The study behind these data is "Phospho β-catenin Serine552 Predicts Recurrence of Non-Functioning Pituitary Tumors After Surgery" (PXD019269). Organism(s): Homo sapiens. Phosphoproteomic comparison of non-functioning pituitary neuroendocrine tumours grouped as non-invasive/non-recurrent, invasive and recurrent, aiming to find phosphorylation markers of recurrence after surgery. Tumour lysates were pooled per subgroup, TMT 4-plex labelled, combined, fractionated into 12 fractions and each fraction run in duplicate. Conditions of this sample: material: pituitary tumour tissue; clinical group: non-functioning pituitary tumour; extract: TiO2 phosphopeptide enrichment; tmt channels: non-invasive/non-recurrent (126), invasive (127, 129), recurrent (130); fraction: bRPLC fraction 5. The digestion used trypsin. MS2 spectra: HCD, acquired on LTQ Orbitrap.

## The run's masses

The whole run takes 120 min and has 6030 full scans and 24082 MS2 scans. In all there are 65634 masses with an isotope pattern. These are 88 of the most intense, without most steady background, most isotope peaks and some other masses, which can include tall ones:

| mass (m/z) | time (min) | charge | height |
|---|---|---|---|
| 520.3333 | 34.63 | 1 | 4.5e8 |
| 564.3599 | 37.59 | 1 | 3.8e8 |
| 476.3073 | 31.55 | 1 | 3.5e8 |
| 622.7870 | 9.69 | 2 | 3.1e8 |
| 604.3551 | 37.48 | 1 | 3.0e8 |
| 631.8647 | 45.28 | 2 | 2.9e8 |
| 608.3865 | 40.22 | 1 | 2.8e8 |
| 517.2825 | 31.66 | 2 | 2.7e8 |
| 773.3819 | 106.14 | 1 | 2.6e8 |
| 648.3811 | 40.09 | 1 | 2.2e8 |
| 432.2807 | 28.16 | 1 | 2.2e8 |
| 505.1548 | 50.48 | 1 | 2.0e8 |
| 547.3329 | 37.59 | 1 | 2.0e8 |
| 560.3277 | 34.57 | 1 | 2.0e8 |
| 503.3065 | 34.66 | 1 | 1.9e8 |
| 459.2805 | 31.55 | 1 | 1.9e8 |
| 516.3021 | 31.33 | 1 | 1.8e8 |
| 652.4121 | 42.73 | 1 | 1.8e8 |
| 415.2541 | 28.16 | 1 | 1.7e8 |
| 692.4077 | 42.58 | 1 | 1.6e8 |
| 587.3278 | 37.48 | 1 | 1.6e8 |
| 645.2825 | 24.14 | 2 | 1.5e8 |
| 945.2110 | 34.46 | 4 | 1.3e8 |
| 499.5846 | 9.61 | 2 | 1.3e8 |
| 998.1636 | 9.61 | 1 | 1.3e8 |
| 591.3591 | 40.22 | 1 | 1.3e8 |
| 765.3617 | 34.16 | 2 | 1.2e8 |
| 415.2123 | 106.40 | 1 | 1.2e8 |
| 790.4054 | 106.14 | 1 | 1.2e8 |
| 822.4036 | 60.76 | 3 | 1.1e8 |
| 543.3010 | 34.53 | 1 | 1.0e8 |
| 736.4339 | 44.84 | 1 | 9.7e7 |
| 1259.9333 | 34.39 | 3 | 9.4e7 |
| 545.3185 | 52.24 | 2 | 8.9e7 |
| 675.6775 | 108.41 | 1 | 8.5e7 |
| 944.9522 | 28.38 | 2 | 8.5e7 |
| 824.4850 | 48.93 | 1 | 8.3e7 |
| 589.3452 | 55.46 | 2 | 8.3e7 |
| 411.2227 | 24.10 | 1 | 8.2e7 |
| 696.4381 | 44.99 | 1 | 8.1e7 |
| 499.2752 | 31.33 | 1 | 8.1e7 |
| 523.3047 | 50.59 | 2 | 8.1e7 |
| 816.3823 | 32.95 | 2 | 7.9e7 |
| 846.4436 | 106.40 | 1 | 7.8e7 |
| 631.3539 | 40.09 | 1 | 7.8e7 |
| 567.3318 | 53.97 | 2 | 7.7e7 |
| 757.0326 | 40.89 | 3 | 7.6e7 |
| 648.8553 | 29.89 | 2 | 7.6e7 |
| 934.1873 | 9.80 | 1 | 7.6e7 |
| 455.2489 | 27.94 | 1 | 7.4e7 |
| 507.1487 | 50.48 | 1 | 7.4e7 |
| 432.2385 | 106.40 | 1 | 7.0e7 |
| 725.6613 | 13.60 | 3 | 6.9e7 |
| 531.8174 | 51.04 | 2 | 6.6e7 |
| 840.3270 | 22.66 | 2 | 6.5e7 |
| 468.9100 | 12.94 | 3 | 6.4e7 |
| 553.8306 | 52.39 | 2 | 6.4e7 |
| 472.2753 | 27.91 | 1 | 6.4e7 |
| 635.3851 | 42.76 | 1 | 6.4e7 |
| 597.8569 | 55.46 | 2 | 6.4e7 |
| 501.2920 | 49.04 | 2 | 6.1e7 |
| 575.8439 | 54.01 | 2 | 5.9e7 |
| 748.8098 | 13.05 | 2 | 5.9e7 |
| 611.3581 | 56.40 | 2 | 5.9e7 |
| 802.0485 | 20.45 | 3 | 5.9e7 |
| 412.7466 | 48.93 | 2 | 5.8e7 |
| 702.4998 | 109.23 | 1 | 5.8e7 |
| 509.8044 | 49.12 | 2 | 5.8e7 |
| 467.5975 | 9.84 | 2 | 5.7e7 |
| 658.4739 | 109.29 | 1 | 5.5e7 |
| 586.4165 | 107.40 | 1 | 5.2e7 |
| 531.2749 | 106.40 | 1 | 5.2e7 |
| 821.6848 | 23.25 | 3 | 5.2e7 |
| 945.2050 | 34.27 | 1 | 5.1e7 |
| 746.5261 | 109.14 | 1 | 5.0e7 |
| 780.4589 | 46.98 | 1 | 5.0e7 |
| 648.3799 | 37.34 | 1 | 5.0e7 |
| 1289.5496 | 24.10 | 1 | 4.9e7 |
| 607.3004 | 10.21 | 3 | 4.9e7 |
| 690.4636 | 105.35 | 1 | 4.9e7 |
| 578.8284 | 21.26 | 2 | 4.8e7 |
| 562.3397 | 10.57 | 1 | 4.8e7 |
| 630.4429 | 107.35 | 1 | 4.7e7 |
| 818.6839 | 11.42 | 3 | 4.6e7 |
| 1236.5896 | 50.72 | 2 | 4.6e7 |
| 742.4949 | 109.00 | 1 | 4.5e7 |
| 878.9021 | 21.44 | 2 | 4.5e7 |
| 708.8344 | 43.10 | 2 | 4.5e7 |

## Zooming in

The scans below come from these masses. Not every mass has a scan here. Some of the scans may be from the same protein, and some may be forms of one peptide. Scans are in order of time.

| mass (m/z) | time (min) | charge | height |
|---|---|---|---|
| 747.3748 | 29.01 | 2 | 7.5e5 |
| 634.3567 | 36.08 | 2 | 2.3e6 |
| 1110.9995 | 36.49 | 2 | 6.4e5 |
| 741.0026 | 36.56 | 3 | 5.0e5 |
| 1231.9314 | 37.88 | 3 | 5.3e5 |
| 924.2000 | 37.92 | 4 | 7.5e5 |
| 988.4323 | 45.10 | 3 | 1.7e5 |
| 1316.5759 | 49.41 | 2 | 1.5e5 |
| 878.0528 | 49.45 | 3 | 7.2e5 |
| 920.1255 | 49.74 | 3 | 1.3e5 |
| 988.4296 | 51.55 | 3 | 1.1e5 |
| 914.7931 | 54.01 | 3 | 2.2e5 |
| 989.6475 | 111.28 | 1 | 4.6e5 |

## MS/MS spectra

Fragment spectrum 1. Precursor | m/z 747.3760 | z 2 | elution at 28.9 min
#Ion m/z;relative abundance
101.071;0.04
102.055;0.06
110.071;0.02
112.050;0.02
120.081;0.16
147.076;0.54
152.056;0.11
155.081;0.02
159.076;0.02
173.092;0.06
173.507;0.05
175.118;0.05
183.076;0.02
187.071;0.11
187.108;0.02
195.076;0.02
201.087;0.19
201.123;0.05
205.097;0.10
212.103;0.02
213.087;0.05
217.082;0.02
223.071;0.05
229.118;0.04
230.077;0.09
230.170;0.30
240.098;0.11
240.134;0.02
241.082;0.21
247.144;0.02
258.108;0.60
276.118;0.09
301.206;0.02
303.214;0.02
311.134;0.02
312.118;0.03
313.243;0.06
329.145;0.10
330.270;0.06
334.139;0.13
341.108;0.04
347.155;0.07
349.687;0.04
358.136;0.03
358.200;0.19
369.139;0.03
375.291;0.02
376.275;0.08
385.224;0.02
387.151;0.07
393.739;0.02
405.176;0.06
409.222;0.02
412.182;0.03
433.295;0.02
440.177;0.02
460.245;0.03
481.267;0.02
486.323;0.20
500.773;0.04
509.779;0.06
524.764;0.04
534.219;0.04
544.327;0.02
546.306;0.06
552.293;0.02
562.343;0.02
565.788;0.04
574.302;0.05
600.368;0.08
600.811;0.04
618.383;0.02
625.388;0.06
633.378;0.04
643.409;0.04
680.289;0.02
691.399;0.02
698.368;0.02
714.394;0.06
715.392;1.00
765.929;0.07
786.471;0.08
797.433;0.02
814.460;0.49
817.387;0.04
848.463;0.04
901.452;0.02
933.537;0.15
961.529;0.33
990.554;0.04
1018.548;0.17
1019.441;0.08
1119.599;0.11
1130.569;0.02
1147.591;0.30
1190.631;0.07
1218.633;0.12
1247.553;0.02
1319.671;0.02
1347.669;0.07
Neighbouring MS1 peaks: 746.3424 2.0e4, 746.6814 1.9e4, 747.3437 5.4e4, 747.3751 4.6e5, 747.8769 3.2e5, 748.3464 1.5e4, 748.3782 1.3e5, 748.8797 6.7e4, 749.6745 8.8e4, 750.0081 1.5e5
ID: K(tmt)QNDVFGEAEQ
Estimated confidence: 95%
Assignments: y1 147.076; y2 276.118; y3 347.155; y6 680.289; b2 486.323; b3 600.368; b4 715.392; b5 814.460; b6 961.529; b6^2 481.267; b7 1018.548; b7^2 509.779; b8 1147.591; b8^2 574.302; b9 1218.633; b10 1347.669; y2-H2O 258.108; y3-H2O 329.145; b4-NH3 698.368; b5-NH3 797.433; b7-H2O^2 500.773; b8-NH3 1130.569; b8-NH3^2 565.788; b9-H2O^2 600.811; a1 330.270; a6 933.537; a7 990.554; a8 1119.599; a9 1190.631; a10 1319.671; GE-CO internal 159.076; EA-CO internal 173.092; EA-H2O internal 183.076; GE internal 187.071; EA internal 201.087; FG internal 205.097; ND internal 230.077; VF internal 247.144; FGE internal 334.139; QND internal 358.136; GEAE internal 387.151; FGEA internal 405.176; immonium Q 101.071; immonium E 102.055; immonium F 120.081; cleaved tag 230.170

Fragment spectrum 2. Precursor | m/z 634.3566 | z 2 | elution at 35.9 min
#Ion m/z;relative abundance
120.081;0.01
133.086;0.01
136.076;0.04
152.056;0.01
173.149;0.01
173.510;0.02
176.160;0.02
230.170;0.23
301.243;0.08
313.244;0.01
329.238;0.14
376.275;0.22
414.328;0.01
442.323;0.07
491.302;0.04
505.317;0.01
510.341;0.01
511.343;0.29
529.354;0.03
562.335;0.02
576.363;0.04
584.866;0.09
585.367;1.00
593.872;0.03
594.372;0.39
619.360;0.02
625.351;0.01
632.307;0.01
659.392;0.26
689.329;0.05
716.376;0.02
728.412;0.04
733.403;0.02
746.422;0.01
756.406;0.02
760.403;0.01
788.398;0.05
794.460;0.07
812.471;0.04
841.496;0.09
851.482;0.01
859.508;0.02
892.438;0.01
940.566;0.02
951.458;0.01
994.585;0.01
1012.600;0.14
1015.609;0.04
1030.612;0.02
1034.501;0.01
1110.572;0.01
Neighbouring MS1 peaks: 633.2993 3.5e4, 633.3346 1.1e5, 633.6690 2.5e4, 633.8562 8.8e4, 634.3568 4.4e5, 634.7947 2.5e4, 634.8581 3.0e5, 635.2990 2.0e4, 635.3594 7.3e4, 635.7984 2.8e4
ID: (tmt)-VLS(ph)PADK(tmt)
Estimated confidence: 99%
Assignments: y1 376.275; y2 491.302; y3 562.335; y4 659.392; b1 329.238; b2 442.323; b6 892.438; y5-H3PO4 728.412; y6-H3PO4 841.496; b3-H3PO4 511.343; b6-H3PO4 794.460; a1 301.243; a2 414.328; parent-H3PO4^2 585.367; parent-H2O^2 625.351; cleaved tag 230.170

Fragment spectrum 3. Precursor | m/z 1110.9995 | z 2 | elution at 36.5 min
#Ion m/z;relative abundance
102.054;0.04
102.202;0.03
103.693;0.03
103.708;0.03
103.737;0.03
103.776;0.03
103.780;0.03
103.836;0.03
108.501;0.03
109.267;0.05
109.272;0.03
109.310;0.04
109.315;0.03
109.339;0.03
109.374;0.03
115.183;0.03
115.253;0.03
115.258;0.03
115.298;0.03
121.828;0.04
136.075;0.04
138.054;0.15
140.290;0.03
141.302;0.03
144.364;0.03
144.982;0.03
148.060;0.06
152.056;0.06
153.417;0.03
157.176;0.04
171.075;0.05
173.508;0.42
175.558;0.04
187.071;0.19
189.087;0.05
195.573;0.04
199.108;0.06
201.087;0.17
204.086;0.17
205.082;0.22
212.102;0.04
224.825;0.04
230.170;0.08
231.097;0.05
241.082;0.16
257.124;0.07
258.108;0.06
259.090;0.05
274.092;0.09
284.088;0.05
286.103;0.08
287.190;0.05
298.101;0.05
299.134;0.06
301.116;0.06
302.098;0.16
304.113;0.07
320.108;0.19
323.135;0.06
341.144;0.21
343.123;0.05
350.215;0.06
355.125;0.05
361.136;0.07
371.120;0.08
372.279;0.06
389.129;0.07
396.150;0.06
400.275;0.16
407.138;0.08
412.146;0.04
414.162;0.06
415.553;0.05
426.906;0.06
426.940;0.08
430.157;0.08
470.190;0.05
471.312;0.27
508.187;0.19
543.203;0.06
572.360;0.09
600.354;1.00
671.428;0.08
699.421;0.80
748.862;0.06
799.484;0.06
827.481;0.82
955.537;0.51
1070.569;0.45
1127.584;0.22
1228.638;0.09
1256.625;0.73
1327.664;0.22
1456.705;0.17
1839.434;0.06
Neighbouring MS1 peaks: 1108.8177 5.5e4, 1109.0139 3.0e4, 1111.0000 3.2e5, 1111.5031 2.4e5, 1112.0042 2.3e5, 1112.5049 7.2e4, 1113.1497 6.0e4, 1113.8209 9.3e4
ID: (tmt)-GLAEVQQDGEAEEGATSDGE
Estimated confidence: 99%
Assignments: y1 148.060; y2 205.082; y3 320.108; y4 407.138; y5 508.187; b1 287.190; b2 400.275; b3 471.312; b4 600.354; b5 699.421; b6 827.481; b7 955.537; b8 1070.569; b9 1127.584; b10 1256.625; b11 1327.664; b12 1456.705; y2-H2O 187.071; y3-H2O 302.098; y4-H2O 389.129; a2 372.279; a4 572.360; a5 671.428; a6 799.484; a10 1228.638; TS-H2O internal 171.075; TS internal 189.087; AE internal 201.087; EE-CO internal 231.097; EE-H2O internal 241.082; QQ internal 257.124; GEA internal 258.108; EE internal 259.090; TSD-H2O internal 286.103; QDG internal 301.116; TSD internal 304.113; TSDG internal 361.136; QDGE internal 430.157; immonium E 102.054; cleaved tag 230.170

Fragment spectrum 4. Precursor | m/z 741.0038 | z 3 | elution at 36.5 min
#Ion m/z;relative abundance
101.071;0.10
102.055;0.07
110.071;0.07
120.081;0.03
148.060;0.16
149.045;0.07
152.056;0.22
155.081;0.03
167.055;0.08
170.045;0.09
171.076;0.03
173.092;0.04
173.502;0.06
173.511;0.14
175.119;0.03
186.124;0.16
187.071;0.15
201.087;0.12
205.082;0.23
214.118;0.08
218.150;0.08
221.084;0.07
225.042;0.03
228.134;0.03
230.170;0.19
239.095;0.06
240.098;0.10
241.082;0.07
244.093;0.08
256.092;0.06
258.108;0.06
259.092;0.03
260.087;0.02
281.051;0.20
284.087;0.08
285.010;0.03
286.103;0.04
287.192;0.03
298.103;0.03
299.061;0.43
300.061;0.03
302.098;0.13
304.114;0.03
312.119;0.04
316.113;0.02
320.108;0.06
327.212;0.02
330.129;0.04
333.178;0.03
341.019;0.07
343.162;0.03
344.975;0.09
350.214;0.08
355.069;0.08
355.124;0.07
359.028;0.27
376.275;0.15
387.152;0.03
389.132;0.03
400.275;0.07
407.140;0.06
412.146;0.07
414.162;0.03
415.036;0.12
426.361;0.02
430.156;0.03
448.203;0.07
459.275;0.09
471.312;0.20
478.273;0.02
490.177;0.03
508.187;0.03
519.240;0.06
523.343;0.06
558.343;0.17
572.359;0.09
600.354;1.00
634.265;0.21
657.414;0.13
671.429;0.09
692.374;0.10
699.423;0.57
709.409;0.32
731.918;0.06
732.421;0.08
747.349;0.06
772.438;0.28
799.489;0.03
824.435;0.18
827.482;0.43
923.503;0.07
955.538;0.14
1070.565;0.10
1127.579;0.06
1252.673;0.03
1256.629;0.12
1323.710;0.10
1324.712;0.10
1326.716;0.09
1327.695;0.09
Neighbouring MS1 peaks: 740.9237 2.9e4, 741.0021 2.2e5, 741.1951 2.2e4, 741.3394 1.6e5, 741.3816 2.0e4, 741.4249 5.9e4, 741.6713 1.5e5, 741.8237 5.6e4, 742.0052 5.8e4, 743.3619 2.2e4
Same neutral mass as scan 3, at another charge and at about the same time. Recurring here: scan 3's b8, b9, b10, y1, y2, y3, y4 and y5.
ID: (tmt)-GLAEVQQDGEAEEGATSDGE
Estimated confidence: 99%
Assignments: y1 148.060; y2 205.082; y3 320.108; y4 407.140; y5 508.187; b1 287.192; b2 400.275; b3 471.312; b4 600.354; b5 699.423; b6 827.482; b7 955.538; b8 1070.565; b9 1127.579; b10 1256.629; y2-H2O 187.071; y3-H2O 302.098; y4-H2O 389.132; y5-H2O 490.177; a4 572.359; a5 671.429; a6 799.489; GEA-H2O internal 240.098; GEA internal 258.108; SDG internal 260.087; TSD-H2O internal 286.103; EEG-H2O internal 298.103; TSD internal 304.114; EAE-H2O internal 312.119; EEG internal 316.113; EAE internal 330.129; GEAE internal 387.152; QDGE internal 430.156; immonium Q 101.071; immonium E 102.055; cleaved tag 230.170

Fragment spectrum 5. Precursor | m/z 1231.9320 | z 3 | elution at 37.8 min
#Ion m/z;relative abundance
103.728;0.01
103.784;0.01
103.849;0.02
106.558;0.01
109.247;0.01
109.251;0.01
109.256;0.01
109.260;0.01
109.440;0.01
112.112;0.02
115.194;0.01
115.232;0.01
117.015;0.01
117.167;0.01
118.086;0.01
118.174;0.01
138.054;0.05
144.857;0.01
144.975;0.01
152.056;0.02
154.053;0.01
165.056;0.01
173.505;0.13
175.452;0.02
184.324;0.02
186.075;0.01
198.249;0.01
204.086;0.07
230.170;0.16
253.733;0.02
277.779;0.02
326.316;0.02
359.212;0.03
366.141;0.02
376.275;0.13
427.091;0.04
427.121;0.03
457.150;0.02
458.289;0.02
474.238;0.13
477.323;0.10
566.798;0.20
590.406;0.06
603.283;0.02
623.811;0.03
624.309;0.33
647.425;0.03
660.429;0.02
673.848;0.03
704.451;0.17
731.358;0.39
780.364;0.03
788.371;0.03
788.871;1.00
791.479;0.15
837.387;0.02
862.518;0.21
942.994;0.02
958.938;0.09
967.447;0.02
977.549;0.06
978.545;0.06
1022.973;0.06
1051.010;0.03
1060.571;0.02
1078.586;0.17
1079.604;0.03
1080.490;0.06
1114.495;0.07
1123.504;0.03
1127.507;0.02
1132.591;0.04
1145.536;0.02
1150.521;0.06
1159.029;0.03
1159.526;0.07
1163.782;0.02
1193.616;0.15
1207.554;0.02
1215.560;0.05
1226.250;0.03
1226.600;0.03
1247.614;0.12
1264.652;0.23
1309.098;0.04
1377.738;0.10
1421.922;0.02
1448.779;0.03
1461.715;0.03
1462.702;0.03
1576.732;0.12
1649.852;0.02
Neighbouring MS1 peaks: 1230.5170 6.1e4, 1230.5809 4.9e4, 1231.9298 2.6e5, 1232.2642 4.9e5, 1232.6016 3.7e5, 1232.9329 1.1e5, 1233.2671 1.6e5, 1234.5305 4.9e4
ID: (tmt)-EDEK(tmt)GDDVDDPENQNSALADTDASGGLTK(tmt)
Estimated confidence: 99%
Assignments: y1 376.275; y2 477.323; y3 590.406; y4 647.425; y5 704.451; y6 791.479; y7 862.518; y8 977.549; y9 1078.586; y10 1193.616; y11 1264.652; y12 1377.738; y13 1448.779; y15 1649.852; b1 359.212; b2 474.238; b3 603.283; b6 1132.591; b6^2 566.798; b7 1247.614; b7^2 624.309; b8^2 673.848; b9 1461.715; b9^2 731.358; b10 1576.732; b10^2 788.871; b11^2 837.387; b13^2 958.938; b14^2 1022.973; b16^2 1123.504; b17^2 1159.029; b18^2 1215.560; y9-H2O 1060.571; y19-NH3^2 1051.010; b10-NH3^2 780.364; b16-H2O^2 1114.495; b17-NH3^2 1150.521; parent-NH3^3 1226.250; cleaved tag 230.170; y8 M+1 978.545; b17^2 M+1 1159.526

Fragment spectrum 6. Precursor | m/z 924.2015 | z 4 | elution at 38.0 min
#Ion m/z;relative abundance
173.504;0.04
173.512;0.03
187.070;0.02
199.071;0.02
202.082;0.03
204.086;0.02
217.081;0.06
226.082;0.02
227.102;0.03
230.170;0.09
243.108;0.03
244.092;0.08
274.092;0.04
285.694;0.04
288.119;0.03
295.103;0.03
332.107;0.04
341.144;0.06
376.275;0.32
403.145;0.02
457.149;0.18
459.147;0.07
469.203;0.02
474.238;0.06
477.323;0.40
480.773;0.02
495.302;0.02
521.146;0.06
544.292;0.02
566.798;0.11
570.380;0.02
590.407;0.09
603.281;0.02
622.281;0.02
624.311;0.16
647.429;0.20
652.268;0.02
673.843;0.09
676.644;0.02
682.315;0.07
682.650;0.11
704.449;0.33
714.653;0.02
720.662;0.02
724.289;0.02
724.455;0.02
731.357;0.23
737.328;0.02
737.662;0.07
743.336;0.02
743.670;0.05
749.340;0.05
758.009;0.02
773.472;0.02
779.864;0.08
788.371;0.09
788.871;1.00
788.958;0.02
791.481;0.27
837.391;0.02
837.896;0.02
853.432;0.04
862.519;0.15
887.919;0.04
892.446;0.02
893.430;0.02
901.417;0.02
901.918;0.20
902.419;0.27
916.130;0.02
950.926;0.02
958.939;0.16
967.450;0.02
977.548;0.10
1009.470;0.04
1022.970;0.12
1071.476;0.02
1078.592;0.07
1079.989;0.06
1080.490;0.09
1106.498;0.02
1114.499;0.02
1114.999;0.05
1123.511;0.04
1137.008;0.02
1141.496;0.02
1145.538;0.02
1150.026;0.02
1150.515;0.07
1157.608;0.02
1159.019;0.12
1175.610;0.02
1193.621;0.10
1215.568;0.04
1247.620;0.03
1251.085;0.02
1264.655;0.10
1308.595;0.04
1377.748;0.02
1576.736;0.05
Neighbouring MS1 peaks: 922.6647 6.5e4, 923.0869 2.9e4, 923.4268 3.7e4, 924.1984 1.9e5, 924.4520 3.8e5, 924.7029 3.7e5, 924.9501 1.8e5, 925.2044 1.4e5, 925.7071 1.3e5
Same neutral mass as scan 5, in a different charge state and at about the same time. The peaks in common include scan 5's y5, y6, y7, y8, y9, y10, y11 and y12.
ID: (tmt)-EDEK(tmt)GDDVDDPENQNSALADTDASGGLTK(tmt)
Estimated confidence: 99%
Assignments: y1 376.275; y2 477.323; y3 590.407; y4 647.429; y5 704.449; y6 791.481; y7 862.519; y8 977.548; y9 1078.592; y10 1193.621; y11 1264.655; y12 1377.748; b2 474.238; b3 603.281; b4^2 480.773; b6^2 566.798; b7 1247.620; b7^2 624.311; b8^2 673.843; b9^2 731.357; b10 1576.736; b10^2 788.871; b11^2 837.391; b12^2 901.918; b13^2 958.939; b14^2 1022.970; b15^2 1079.989; b16^2 1123.511; b17^2 1159.019; b18^2 1215.568; b19^2 1251.085; b20^2 1308.595; y6-H2O 773.472; y10-H2O 1175.610; b10-H2O^2 779.864; b15-NH3^2 1071.476; b16-H2O^2 1114.499; b16-NH3^2 1114.999; b17-H2O^2 1150.026; b17-NH3^2 1150.515; AD internal 187.070; DT-H2O internal 199.071; NS internal 202.082; DT internal 217.081; EN-H2O internal 226.082; PE internal 227.102; NQ internal 243.108; EN internal 244.092; ADT internal 288.119; DTD internal 332.107; PEN internal 341.144; ADTD internal 403.145; PENQ internal 469.203; cleaved tag 230.170; b11^2 M+1 837.896; b12^2 M+1 902.419; b15^2 M+1 1080.490

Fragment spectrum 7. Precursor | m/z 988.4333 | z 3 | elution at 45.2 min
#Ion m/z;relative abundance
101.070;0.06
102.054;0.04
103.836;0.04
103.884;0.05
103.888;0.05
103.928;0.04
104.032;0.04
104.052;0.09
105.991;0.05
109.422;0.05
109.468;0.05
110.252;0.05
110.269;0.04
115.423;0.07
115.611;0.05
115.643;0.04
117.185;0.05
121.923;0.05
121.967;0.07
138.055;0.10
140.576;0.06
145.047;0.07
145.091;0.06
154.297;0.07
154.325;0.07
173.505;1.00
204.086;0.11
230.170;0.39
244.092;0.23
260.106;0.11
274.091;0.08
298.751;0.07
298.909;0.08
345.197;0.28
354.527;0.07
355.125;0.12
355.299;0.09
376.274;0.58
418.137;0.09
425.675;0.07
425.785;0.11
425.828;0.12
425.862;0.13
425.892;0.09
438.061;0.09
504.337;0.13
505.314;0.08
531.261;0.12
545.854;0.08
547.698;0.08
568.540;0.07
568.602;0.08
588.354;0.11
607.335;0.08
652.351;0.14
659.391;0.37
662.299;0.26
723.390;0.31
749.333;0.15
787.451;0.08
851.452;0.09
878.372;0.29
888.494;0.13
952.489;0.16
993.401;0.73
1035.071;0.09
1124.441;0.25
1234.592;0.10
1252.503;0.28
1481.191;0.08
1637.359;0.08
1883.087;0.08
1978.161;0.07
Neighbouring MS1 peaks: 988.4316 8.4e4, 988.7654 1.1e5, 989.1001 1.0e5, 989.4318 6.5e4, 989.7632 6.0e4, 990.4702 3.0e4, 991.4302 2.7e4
ID: (tmt)-N(deam)ADMSEDMQQDAVDC(cam)ATQAM(ox)EK(tmt)
Estimated confidence: 99%
Assignments: y1 376.274; y2 505.314; y3 652.351; y4 723.390; y5 851.452; y6 952.489; b1 345.197; b3 531.261; b4 662.299; b5 749.333; b6 878.372; b7 993.401; b8 1124.441; b9 1252.503; y3-CH4SO 588.354; y4-CH4SO 659.391; y5-CH4SO 787.451; y6-CH4SO 888.494; y9-CH4SO 1234.592; immonium Q 101.070; immonium E 102.054; immonium M 104.052; cleaved tag 230.170

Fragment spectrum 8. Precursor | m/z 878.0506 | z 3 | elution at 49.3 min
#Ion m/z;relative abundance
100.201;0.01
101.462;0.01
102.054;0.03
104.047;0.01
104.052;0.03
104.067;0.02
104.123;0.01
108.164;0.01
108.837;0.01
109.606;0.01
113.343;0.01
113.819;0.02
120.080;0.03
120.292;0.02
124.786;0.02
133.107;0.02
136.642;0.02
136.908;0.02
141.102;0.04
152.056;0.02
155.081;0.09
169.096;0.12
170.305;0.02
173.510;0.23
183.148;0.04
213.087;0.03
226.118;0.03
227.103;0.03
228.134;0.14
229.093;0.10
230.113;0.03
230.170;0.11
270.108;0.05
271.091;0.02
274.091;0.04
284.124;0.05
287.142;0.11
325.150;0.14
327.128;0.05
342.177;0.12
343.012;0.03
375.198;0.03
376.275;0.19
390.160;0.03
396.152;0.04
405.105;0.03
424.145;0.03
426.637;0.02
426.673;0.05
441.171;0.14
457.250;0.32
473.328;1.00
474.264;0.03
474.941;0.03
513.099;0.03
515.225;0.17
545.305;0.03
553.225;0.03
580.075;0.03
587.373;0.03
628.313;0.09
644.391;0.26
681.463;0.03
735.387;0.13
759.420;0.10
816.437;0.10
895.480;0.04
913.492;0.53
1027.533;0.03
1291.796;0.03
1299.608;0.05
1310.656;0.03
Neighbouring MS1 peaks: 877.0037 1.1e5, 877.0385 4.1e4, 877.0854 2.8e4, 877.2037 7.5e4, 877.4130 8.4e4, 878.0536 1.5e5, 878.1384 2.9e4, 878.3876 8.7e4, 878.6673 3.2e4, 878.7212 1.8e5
ID: (ac)-MLNNLTDC(cam)EDGDGGANPGDGNPK(tmt)
Estimated confidence: 99%
Assignments: y1 376.275; y2 473.328; y3 587.373; y4 644.391; y5 759.420; y6 816.437; y7 913.492; y7^2 457.250; y8 1027.533; b2 287.142; b4 515.225; b5 628.313; y7-H2O 895.480; PG internal 155.081; LN internal 228.134; NN internal 229.093; PGD internal 270.108; PGDG internal 327.128; LNN internal 342.177; DC(cam)E internal 405.105; PGDGN internal 441.171; immonium E 102.054; immonium M 104.052; cleaved tag 230.170

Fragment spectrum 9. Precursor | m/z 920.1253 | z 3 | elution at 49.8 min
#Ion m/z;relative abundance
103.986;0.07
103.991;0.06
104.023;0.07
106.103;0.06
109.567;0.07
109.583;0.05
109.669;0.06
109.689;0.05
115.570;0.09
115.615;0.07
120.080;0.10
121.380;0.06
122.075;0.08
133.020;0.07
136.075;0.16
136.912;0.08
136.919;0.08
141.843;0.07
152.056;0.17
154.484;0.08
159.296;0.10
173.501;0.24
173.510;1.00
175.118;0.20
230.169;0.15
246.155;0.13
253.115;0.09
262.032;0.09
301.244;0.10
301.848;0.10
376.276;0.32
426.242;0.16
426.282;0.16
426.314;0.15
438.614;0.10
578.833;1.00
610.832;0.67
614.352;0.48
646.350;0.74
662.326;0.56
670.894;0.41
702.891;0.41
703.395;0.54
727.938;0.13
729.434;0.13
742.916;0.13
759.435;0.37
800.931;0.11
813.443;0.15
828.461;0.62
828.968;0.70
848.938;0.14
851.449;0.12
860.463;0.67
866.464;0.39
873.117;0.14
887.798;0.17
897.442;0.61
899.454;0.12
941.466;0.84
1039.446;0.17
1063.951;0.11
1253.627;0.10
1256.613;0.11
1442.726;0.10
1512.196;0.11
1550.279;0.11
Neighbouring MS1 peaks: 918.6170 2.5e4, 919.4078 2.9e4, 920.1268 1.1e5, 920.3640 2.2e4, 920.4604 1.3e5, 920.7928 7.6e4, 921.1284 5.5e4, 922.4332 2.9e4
ID: (tmt)-IK(tmt)M(ox)EEDALLSDPVETS(ph)AEAR
Estimated confidence: 50%
Other candidates: (tmt)-IK(tmt)M(ox)EEDALLSDPVET(ph)SAEAR [35%]
Assignments (best match): y1 175.118; y2 246.155; y9 1039.446; b6^2 610.832; b7^2 646.350; b8^2 702.891; b9^2 759.435; b11^2 860.463; y9-H3PO4 941.466; y12-H3PO4 1256.613; cleaved tag 230.169; b8^2 M+1 703.395

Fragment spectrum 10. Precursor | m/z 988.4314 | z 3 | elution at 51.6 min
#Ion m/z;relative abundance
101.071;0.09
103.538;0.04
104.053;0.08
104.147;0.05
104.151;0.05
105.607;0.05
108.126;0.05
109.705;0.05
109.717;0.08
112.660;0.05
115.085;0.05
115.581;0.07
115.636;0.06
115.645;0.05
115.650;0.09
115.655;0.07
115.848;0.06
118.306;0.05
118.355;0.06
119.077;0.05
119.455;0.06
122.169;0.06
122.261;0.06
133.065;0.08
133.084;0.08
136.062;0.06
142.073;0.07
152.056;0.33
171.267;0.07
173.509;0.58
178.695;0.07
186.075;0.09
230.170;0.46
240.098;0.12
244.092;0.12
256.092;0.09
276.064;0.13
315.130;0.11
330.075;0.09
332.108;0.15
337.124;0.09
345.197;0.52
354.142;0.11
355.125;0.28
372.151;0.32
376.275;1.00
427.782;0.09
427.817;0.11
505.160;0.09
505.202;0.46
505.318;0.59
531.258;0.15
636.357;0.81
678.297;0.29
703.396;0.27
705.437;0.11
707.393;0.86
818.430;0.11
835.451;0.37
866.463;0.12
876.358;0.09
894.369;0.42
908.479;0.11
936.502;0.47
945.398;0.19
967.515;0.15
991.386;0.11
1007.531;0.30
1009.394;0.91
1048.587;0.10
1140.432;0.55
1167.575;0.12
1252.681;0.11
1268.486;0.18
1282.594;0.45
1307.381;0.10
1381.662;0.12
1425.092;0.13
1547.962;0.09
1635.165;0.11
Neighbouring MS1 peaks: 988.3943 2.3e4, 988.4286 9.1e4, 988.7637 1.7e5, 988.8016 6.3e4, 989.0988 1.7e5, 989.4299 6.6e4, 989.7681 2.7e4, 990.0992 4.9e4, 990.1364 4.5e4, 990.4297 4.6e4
The same precursor as scan 7, but 6 min later. A modification may sit on another residue here, which would move the fragments between the two sites. Shared peaks include scan 7's b1, b3, y1 and y2.
ID: (tmt)-N(deam)ADM(ox)SEDMQQDAVDC(cam)ATQAMEK(tmt)
Estimated confidence: 99%
Assignments: y1 376.275; y2 505.318; y3 636.357; y4 707.393; y5 835.451; y6 936.502; y7 1007.531; y8 1167.575; y9 1282.594; y10 1381.662; b1 345.197; b3 531.258; b4 678.297; b6 894.369; b7 1009.394; b8 1140.432; b9 1268.486; y5-NH3 818.430; b6-H2O 876.358; b7-CH4SO 945.398; b7-H2O 991.386; QD internal 244.092; DC(cam) internal 276.064; QDA internal 315.130; SED internal 332.108; QQD internal 372.151; immonium Q 101.071; immonium M 104.053; cleaved tag 230.170

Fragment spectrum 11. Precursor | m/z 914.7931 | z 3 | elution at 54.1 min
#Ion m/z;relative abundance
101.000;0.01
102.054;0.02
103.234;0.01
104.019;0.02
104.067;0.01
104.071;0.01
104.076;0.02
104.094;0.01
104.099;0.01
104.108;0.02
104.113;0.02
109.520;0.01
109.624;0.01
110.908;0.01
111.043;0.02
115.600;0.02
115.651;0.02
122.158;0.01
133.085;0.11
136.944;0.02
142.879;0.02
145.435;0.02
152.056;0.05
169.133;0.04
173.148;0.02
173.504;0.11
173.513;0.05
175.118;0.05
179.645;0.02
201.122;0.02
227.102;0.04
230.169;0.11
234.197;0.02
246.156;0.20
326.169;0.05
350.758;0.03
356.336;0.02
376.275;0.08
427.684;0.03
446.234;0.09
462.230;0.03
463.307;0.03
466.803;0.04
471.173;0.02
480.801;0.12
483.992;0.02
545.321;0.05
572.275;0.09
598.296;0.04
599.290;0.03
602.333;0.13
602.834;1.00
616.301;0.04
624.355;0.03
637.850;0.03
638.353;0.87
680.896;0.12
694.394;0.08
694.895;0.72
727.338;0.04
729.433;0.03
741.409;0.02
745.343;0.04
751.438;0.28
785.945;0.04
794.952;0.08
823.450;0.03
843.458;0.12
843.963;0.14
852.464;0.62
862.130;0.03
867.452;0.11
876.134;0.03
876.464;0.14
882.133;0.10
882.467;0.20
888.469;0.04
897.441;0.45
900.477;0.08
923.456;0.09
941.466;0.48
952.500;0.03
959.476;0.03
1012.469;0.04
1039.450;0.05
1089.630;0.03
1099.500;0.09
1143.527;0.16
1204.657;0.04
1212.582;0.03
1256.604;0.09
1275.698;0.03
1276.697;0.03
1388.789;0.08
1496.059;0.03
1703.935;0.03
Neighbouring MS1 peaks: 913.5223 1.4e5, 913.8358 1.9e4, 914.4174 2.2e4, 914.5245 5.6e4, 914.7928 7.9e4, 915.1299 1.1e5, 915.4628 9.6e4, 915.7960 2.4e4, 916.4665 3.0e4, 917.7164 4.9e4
ID: (tmt)-IK(tmt)MEEDALLSDPVETS(ph)AEAR
Estimated confidence: 70%
Other candidates: (tmt)-IK(tmt)MEEDALLSDPVET(ph)SAEAR [25%]
Assignments (best match): y1 175.118; y2 246.156; y4 446.234; y9 1039.450; b2^2 350.758; b4^2 480.801; b5 1089.630; b5^2 545.321; b6 1204.657; b6^2 602.834; b7 1275.698; b7^2 638.353; b8 1388.789; b8^2 694.895; b9^2 751.438; b10^2 794.952; b11 1703.935; b11^2 852.464; y6-H3PO4 616.301; y7-H3PO4 745.343; y9-H3PO4 941.466; y11-H3PO4 1143.527; y12-H3PO4 1256.604; b10-H2O^2 785.945; b11-H2O^2 843.458; parent-H3PO4^3 882.133; LS internal 201.122; PVE internal 326.169; immonium E 102.054; cleaved tag 230.169; b11-H2O^2 M+1 843.963; parent-H3PO4^3 M+1 882.467; b7 M+1 1276.697

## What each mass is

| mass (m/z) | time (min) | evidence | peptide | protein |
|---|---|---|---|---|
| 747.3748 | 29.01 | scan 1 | K(tmt)QNDVFGEAEQ | GDI1 |
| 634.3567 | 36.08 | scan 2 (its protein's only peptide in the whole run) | (tmt)-VLS(ph)PADK(tmt) | HBA1 (or a close relative) (rests on one peptide) |
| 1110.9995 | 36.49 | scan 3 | (tmt)-GLAEVQQDGEAEEGATSDGE | AKAP12 |
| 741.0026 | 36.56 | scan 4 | (tmt)-GLAEVQQDGEAEEGATSDGE | AKAP12 |
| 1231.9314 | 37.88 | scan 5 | (tmt)-EDEK(tmt)GDDVDDPENQNSALADTDASGGLTK(tmt) | AKAP12 |
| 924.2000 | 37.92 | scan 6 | (tmt)-EDEK(tmt)GDDVDDPENQNSALADTDASGGLTK(tmt) | AKAP12 |
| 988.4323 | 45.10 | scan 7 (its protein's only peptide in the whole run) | (tmt)-N(deam)ADMSEDMQQDAVDC(cam)ATQAM(ox)EK(tmt) | DYNLL2 (rests on one peptide) |
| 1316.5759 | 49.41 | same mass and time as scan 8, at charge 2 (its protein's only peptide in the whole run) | (ac)-MLNNLTDC(cam)EDGDGGANPGDGNPK(tmt) | SLC12A5 (rests on one peptide) |
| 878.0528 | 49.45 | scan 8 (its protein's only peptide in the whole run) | (ac)-MLNNLTDC(cam)EDGDGGANPGDGNPK(tmt) | SLC12A5 (rests on one peptide) |
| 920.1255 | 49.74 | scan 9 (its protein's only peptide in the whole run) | (tmt)-IK(tmt)M(ox)EEDALLSDPVETS(ph)AEAR (site uncertain) | ARHGAP36 (rests on one peptide) |
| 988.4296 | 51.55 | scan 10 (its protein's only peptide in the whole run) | (tmt)-N(deam)ADM(ox)SEDMQQDAVDC(cam)ATQAMEK(tmt) | DYNLL2 (rests on one peptide) |
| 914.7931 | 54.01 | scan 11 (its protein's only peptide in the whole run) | (tmt)-IK(tmt)MEEDALLSDPVETS(ph)AEAR (site uncertain) | ARHGAP36 (rests on one peptide) |
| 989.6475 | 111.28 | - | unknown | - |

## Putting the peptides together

- Scans 3, 4, 5 and 6: 2 peptides of A-kinase anchor protein 12 (AKAP12, Q02952). These scans cover residues 582-601 and 1697-1725 of its 1782 residues.